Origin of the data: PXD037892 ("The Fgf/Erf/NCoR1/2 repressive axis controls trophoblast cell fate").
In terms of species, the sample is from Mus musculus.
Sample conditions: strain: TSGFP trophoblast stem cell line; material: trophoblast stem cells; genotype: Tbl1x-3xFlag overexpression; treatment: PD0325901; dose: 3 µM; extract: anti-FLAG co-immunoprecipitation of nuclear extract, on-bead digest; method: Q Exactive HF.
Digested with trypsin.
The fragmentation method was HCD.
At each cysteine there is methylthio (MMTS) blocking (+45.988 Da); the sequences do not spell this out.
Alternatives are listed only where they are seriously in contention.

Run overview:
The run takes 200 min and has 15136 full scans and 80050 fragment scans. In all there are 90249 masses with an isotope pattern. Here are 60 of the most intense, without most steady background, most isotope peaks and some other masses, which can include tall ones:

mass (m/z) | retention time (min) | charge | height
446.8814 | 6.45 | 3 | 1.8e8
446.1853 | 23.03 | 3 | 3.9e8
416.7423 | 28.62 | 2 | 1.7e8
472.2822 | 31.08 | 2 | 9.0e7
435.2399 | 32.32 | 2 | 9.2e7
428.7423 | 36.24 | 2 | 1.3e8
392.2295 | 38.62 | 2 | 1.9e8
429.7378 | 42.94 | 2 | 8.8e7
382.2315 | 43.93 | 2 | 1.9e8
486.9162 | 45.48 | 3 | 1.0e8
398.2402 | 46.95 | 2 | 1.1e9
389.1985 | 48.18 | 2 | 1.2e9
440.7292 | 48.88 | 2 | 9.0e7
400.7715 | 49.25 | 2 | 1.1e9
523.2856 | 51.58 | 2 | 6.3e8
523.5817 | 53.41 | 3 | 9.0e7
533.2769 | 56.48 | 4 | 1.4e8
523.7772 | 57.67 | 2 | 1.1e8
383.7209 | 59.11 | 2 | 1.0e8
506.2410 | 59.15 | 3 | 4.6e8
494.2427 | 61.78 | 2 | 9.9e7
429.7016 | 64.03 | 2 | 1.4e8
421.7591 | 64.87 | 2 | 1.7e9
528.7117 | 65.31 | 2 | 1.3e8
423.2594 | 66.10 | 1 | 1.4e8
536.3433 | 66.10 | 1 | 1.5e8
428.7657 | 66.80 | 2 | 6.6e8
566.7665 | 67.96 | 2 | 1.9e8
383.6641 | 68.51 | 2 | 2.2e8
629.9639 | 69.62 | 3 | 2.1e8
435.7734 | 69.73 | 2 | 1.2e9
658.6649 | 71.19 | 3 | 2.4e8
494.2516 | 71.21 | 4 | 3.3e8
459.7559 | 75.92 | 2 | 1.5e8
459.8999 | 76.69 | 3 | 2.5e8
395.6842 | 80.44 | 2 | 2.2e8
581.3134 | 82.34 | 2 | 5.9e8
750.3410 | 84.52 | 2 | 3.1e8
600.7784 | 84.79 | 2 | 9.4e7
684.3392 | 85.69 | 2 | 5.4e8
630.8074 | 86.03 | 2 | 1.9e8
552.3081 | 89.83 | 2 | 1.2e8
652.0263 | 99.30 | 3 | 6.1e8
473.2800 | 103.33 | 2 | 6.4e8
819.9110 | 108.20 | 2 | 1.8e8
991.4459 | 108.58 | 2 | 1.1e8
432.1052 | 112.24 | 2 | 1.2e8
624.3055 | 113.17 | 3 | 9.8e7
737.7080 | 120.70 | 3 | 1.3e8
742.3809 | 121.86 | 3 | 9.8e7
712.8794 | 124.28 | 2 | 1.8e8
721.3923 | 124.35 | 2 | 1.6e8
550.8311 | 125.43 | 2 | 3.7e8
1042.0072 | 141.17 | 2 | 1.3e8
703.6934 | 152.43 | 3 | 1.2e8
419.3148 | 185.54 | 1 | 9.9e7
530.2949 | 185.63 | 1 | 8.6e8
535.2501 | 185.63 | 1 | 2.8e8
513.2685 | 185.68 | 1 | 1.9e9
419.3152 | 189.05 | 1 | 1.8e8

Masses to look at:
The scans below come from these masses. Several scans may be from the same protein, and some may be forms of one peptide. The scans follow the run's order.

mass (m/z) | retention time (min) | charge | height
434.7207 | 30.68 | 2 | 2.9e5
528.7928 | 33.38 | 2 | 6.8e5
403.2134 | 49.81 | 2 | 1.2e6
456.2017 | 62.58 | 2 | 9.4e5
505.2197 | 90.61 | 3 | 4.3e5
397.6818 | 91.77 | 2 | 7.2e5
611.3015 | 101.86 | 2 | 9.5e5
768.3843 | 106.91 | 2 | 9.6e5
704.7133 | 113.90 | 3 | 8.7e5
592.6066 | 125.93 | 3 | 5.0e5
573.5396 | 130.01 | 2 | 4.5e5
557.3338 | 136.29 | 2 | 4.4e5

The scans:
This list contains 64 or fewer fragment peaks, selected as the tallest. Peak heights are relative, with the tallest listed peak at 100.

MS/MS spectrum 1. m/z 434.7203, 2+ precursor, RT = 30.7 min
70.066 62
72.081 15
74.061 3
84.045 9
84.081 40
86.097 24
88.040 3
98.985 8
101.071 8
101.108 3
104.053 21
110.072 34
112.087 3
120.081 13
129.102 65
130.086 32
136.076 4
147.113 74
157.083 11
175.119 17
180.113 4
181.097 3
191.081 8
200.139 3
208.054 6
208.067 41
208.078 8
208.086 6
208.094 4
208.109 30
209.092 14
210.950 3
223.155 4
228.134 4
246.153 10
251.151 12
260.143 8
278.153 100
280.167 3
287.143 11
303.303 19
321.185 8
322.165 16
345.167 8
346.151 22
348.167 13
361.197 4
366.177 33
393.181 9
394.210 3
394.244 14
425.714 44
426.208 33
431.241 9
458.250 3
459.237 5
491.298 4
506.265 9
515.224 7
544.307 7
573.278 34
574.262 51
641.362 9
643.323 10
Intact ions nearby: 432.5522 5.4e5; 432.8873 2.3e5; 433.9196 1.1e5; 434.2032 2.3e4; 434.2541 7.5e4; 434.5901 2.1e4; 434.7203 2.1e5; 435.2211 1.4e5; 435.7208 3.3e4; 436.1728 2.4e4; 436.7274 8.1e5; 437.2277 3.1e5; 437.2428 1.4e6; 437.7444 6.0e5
Peak assignments: [(70.066, "Imm-P"), (84.045, "Imm-Q-NH3"), (84.081, "Imm-K-NH3"), (86.097, "Imm-L/I"), (88.040, "Imm-D"), (101.071, "a1"), (101.108, "Imm-K"), (104.053, "Imm-M"), (110.072, "Imm-H"), (129.102, "y1-H2O"), (130.086, "y1-NH3"), (147.113, "y1"), (208.109, "b2-H2O"), (209.092, "b2-NH3"), (223.155, "HL-CO internal"), (251.151, "HL internal"), (260.143, "y2-H2O"), (278.153, "y2"), (287.143, "b5-H2O++"), (322.165, "y5++"), (345.167, "b3-H2O"), (346.151, "b3-NH3"), (366.177, "HLD internal"), (393.181, "y3"), (425.714, "parent-H2O++"), (426.208, "parent-NH3++"), (458.250, "b4-H2O"), (459.237, "b4-NH3"), (506.265, "y4"), (573.278, "b5-H2O"), (574.262, "b5-NH3"), (643.323, "y5")]
Peptide: QPHLDMK
Chance of being right: 99%
Alternative assignments: nothing close

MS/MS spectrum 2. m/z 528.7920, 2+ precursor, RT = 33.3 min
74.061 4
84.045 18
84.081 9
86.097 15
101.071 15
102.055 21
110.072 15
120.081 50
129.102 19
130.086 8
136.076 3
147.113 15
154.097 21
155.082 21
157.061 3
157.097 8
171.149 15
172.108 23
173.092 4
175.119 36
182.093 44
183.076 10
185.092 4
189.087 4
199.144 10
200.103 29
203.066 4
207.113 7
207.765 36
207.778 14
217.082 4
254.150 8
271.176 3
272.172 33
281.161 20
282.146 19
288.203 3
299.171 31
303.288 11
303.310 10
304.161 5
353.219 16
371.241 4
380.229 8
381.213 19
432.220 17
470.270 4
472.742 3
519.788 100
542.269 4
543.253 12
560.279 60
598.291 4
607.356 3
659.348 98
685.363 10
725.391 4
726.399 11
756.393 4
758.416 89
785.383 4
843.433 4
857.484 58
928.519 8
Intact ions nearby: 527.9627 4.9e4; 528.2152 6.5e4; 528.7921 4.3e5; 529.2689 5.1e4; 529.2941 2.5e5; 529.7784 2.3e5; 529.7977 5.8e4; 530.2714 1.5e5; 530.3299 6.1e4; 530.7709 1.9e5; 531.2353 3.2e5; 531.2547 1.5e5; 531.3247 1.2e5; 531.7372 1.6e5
Peak assignments: [(84.045, "Imm-E-H2O"), (101.071, "a1"), (102.055, "Imm-E"), (171.149, "VV-CO internal"), (172.108, "a2"), (175.119, "y1"), (182.093, "b2-H2O"), (183.076, "b2-NH3"), (199.144, "VV internal"), (200.103, "b2"), (271.176, "a3"), (281.161, "b3-H2O"), (282.146, "b3-NH3"), (299.171, "b3"), (304.161, "y2"), (380.229, "b4-H2O"), (381.213, "b4-NH3"), (432.220, "y3"), (519.788, "parent-H2O++"), (542.269, "y4-H2O"), (543.253, "y4-NH3"), (560.279, "y4"), (607.356, "b6-H2O"), (659.348, "y5"), (758.416, "y6"), (857.484, "y7"), (928.519, "y8")]
Peptide: QAVVVQQER
Chance of being right: 99%
Alternative assignments: nothing close

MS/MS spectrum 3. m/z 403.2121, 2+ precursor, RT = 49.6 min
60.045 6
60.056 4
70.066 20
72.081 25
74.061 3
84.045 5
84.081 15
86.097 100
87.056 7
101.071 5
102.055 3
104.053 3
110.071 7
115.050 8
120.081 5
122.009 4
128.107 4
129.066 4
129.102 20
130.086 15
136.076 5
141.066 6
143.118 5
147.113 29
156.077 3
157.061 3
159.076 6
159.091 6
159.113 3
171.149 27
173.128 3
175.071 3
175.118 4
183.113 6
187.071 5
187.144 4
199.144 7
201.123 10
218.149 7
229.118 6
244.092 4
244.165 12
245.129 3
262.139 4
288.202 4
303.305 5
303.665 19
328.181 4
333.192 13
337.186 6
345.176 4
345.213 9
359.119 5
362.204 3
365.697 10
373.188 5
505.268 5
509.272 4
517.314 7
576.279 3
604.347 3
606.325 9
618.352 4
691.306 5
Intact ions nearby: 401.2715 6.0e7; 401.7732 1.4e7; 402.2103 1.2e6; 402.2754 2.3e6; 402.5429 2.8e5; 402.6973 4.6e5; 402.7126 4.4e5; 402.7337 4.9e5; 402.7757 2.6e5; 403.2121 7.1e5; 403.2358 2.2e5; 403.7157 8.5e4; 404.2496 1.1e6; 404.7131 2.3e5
Peak assignments: [(60.045, "Imm-S"), (84.081, "Imm-K-NH3"), (86.097, "Imm-L/I"), (87.056, "a2"), (115.050, "b2"), (129.102, "y1-H2O"), (130.086, "y1-NH3"), (147.113, "y1"), (159.091, "Imm-W"), (201.123, "y2-NH3"), (218.149, "y2"), (337.186, "y6-H2O++"), (345.176, "GSSI internal"), (365.697, "y7-H2O++"), (517.314, "y4"), (604.347, "y5")]
Peptide: GGSSIWAK
Chance of being right: 75%
Alternative assignments: nothing close

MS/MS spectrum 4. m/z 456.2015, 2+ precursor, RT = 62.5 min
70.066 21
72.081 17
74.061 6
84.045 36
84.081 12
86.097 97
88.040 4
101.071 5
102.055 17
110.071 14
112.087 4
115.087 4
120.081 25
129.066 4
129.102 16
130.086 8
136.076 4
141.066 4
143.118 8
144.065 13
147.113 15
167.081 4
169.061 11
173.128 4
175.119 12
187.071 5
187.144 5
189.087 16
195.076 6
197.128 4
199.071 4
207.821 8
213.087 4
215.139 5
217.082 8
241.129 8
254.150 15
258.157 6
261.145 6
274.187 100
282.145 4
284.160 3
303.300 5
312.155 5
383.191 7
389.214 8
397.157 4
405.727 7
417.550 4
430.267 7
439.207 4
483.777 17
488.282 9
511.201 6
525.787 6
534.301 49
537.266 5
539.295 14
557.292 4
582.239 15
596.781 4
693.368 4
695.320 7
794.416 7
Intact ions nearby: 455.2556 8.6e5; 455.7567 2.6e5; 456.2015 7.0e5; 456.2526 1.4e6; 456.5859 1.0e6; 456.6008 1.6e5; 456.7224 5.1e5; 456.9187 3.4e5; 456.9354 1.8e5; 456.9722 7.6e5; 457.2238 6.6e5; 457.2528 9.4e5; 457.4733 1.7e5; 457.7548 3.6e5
Peak assignments: [(74.061, "Imm-T"), (84.081, "Imm-K-NH3"), (86.097, "Imm-L/I"), (88.040, "a1"), (129.102, "y1-H2O"), (130.086, "y1-NH3"), (147.113, "y1"), (189.087, "a2"), (199.071, "b2-H2O"), (217.082, "b2"), (312.155, "b3-H2O"), (383.191, "b4-H2O"), (397.157, "y3"), (511.201, "y4"), (582.239, "y5"), (695.320, "y6")]
Peptide: DTLANCTK
Chance of being right: 99%
Alternative assignments: nothing close

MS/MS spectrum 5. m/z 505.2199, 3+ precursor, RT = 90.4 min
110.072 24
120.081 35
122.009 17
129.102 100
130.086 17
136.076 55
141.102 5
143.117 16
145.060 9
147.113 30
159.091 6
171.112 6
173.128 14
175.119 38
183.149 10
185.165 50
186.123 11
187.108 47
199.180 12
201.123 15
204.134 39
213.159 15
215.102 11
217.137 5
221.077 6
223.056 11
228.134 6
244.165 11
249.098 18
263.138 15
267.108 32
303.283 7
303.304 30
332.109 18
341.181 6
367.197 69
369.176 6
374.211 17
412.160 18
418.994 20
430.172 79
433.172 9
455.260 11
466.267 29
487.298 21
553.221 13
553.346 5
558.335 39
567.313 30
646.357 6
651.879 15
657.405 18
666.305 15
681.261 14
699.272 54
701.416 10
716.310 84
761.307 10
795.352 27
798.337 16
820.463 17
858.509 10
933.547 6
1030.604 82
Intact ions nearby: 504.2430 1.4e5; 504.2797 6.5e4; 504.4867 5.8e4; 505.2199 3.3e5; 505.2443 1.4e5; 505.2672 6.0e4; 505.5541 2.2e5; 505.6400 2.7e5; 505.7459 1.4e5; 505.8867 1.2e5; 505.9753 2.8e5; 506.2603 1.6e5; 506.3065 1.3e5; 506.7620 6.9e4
Peak assignments: [(110.072, "Imm-H"), (129.102, "y1-H2O"), (130.086, "y1-NH3"), (136.076, "Imm-Y"), (147.113, "y1"), (173.128, "TV-CO internal"), (186.123, "y2-H2O"), (187.108, "y2-NH3"), (201.123, "TV internal"), (204.134, "y2"), (249.098, "b2-H2O"), (263.138, "VY internal"), (267.108, "b2"), (367.197, "y3"), (369.176, "PN[+0.9840]GV internal"), (412.160, "b3-H2O"), (430.172, "b3"), (433.172, "YPN[+0.9840]G internal"), (466.267, "y4"), (567.313, "y5"), (681.261, "b6-H2O"), (699.272, "b6"), (716.310, "y6"), (798.337, "b7")]
Peptide: EHYPN[+0.9840]GVCTVYGK
Chance of being right: 95%
Alternative assignments: nothing close

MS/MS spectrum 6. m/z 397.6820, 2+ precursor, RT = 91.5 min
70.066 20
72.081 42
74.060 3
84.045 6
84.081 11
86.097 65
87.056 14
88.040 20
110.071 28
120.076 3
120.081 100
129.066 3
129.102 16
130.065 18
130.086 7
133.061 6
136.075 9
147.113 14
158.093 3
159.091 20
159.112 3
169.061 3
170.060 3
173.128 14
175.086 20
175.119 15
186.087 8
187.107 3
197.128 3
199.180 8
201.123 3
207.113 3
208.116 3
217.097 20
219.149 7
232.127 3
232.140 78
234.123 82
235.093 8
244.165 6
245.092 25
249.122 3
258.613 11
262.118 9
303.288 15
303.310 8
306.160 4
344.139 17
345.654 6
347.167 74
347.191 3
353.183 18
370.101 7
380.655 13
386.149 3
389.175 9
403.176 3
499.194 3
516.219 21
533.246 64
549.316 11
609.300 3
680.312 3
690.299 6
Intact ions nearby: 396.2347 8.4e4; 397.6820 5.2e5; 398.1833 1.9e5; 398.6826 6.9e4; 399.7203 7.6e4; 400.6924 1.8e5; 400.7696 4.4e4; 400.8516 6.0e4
Peak assignments: none
Peptide: no peptide assigned

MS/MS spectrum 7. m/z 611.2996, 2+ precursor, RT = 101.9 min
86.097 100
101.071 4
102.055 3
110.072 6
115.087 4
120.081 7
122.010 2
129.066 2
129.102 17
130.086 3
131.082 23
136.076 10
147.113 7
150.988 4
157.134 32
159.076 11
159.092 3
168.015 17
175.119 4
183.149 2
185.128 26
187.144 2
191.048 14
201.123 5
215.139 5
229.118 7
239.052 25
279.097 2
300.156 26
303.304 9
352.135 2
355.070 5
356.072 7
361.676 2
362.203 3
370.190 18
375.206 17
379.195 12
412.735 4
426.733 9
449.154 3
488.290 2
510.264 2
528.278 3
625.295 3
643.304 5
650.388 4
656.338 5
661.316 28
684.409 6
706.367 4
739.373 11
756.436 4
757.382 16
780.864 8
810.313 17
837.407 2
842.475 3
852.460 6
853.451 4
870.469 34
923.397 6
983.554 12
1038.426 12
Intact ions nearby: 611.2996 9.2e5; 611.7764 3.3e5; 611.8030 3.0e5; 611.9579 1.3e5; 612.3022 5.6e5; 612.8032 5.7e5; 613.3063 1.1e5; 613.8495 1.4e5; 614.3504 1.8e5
Peak assignments: [(86.097, "Imm-L/I"), (101.071, "Imm-Q"), (157.134, "IA-CO internal"), (168.015, "y1"), (185.128, "IA internal"), (187.144, "TI-CO internal"), (215.139, "TI internal"), (239.052, "y2"), (352.135, "y3"), (370.190, "b7-H2O++"), (379.195, "b7++"), (426.733, "b8-H2O++"), (510.264, "b5-H2O"), (528.278, "b5"), (656.338, "b6"), (739.373, "b7-H2O"), (757.382, "b7"), (842.475, "a8"), (852.460, "b8-H2O"), (853.451, "b8-NH3"), (870.469, "b8"), (983.554, "b9")]
Peptide: KVDGQQTIIAC
Chance of being right: 99%
Alternative assignments: nothing close

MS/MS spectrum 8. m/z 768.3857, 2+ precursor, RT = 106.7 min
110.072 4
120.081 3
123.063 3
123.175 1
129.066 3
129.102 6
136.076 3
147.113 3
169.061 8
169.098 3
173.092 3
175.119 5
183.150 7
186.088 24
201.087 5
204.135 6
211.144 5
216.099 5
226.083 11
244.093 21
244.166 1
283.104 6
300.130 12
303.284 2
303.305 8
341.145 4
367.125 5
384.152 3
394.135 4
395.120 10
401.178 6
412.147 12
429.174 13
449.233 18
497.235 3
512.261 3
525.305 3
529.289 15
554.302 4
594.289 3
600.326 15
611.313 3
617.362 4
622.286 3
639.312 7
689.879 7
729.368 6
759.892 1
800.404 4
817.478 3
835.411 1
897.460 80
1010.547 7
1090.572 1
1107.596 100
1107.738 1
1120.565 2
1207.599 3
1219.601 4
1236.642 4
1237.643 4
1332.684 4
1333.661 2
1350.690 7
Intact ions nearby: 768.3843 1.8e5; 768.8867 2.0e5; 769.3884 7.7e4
Peak assignments: [(169.061, "b2-NH3"), (169.098, "PA internal"), (173.092, "AE-CO internal"), (175.119, "y1"), (183.150, "PL-CO internal"), (186.088, "b2"), (201.087, "AE internal"), (211.144, "PL internal"), (216.099, "NE-CO internal"), (226.083, "NE-H2O internal"), (244.093, "NE internal"), (283.104, "b3-NH3"), (300.130, "b3"), (341.145, "NEP internal"), (401.178, "a4"), (412.147, "b4-NH3"), (429.174, "b4"), (449.233, "y8++"), (512.261, "y4-NH3"), (529.289, "y4"), (554.302, "y10++"), (600.326, "y5"), (611.313, "a6"), (622.286, "b6-NH3"), (639.312, "b6"), (729.368, "y6"), (800.404, "y7"), (897.460, "y8"), (1010.547, "y9"), (1090.572, "y10-NH3"), (1107.596, "y10"), (1236.642, "y11"), (1237.643, "y11 iso1"), (1332.684, "y12-H2O"), (1333.661, "y12-NH3"), (1350.690, "y12")]
Peptide: GQNEPLPAEAPWAR
Chance of being right: 99%
Alternative assignments: nothing close

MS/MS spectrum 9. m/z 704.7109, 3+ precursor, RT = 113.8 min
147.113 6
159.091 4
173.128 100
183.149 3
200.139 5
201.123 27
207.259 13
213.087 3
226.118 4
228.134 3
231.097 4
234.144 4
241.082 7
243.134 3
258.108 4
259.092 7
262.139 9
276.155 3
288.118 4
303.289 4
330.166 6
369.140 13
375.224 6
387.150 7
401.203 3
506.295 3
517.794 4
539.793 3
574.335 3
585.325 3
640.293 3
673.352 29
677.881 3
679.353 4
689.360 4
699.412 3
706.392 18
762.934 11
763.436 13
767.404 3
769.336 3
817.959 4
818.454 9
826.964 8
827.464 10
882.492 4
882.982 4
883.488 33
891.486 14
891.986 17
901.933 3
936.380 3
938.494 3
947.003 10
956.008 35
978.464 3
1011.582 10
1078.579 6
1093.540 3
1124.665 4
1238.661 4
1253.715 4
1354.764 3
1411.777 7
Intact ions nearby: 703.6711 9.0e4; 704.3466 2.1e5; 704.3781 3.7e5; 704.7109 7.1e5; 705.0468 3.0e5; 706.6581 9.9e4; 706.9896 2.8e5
Peak assignments: none
Peptide: no peptide assigned

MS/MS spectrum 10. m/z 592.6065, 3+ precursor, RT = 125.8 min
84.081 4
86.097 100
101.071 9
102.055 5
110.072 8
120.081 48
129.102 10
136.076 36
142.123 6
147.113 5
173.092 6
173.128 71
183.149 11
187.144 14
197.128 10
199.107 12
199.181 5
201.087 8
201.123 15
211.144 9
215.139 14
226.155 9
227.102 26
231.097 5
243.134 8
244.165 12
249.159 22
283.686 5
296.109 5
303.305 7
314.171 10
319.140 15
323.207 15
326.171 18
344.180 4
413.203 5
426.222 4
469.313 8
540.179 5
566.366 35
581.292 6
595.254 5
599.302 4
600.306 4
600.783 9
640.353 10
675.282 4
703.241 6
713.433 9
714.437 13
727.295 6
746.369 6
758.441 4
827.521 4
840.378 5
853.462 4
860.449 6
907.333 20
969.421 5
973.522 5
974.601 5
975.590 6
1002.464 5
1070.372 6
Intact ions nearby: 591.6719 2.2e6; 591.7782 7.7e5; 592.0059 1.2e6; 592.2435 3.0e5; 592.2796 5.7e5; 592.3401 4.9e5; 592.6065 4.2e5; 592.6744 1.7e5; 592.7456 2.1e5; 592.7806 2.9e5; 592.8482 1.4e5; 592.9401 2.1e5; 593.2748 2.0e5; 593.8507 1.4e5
Peak assignments: [(86.097, "Imm-L/I"), (102.055, "a1"), (110.072, "Imm-H"), (173.092, "a2"), (201.087, "b2"), (314.171, "b3"), (426.222, "y3"), (600.783, "y10++"), (640.353, "y5"), (675.282, "y11++"), (853.462, "y7"), (1002.464, "y8")]
Peptide: EALICPTCNVTIHNR
Chance of being right: 99%
Alternative assignments: nothing close

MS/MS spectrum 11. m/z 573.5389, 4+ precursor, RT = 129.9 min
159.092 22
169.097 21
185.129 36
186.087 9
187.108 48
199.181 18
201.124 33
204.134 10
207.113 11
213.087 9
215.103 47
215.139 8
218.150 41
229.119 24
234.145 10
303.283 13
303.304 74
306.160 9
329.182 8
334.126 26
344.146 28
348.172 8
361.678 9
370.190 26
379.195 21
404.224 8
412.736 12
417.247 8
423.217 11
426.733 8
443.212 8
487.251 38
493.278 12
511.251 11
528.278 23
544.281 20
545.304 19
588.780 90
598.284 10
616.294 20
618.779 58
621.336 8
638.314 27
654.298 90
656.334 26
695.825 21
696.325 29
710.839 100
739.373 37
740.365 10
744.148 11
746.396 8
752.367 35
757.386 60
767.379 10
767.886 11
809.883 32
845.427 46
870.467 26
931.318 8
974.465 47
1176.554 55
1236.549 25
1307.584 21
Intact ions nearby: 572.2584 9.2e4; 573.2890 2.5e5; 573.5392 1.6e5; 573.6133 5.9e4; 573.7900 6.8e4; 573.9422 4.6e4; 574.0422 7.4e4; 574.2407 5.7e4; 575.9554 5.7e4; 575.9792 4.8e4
Peak assignments: [(185.129, "IA internal"), (186.087, "GQ internal"), (187.108, "VD-CO internal"), (201.124, "y2-NH3"), (215.103, "VD internal"), (215.139, "TI internal"), (218.150, "y2"), (329.182, "y3-NH3"), (334.126, "IAC internal"), (370.190, "b7-H2O++"), (379.195, "b7++"), (423.217, "y7++"), (426.733, "b8-H2O++"), (493.278, "y4"), (511.251, "b5-NH3"), (528.278, "b5"), (544.281, "y9++"), (618.779, "y10++"), (621.336, "y5"), (654.298, "y11++"), (656.334, "b6"), (710.839, "y12++"), (739.373, "b7-H2O"), (740.365, "b7-NH3"), (757.386, "b7"), (767.379, "y13++"), (767.886, "y13++ iso1"), (845.427, "y7"), (870.467, "b8"), (974.465, "y8"), (1236.549, "y10"), (1307.584, "y11")]
Peptide: KVDGQQTIIACIESHQFQAK at M+1
Chance of being right: 99%
Alternative assignments: nothing close

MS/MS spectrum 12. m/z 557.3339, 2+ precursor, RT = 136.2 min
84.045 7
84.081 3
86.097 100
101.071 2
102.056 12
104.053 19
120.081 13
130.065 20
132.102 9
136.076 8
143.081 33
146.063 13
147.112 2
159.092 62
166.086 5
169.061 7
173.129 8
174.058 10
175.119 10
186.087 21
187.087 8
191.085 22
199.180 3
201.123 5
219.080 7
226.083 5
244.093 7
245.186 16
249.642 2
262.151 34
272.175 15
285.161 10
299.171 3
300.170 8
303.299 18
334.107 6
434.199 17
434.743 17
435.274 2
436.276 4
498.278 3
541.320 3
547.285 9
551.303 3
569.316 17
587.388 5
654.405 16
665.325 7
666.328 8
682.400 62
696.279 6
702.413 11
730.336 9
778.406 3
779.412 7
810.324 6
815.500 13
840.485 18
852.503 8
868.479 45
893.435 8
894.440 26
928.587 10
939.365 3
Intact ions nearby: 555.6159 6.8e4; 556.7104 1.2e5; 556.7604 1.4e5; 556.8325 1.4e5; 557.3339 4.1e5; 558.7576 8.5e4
Peak assignments: [(84.045, "Imm-Q-NH3"), (86.097, "Imm-L/I"), (101.071, "Imm-Q"), (169.061, "b2-NH3"), (175.119, "y1"), (186.087, "b2"), (262.151, "y2"), (299.171, "b3"), (587.388, "y5"), (702.413, "y6"), (815.500, "y7"), (928.587, "y8")]
Peptide: GQILDILVSR
Chance of being right: 99%
Alternative assignments: nothing close

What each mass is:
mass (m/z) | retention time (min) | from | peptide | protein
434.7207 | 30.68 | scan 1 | QPHLDMK | Ppil3
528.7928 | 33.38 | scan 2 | QAVVVQQER | Arhgef2
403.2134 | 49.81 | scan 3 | GGSSIWAK (uncertain) | Ppil3, if the peptide is right
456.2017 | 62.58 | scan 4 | DTLANCTK | Arhgef2
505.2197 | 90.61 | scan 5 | EHYPN[+0.9840]GVCTVYGK | Capza2
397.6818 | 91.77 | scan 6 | unlabelled | -
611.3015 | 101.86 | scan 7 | KVDGQQTIIAC | Capza2
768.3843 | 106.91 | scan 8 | GQNEPLPAEAPWAR | Arhgef2
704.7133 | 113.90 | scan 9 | unlabelled | -
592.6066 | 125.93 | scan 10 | EALICPTCNVTIHNR | Arhgef2
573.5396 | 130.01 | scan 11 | KVDGQQTIIACIESHQFQAK at M+1 | Capza2
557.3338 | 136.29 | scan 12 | GQILDILVSR | Snrpa

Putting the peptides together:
- Scans 2, 4, 8 and 10: 4 peptides of Rho guanine nucleotide exchange factor 2 (Arhgef2, Q60875). These scans cover residues 64-78, 81-88, 752-760 and 863-876 of its 985 residues.
- Scans 5, 7 and 11: 3 peptides of F-actin-capping protein subunit alpha-2 (Capza2, P47754). These scans cover residues 134-166 of its 286 residues.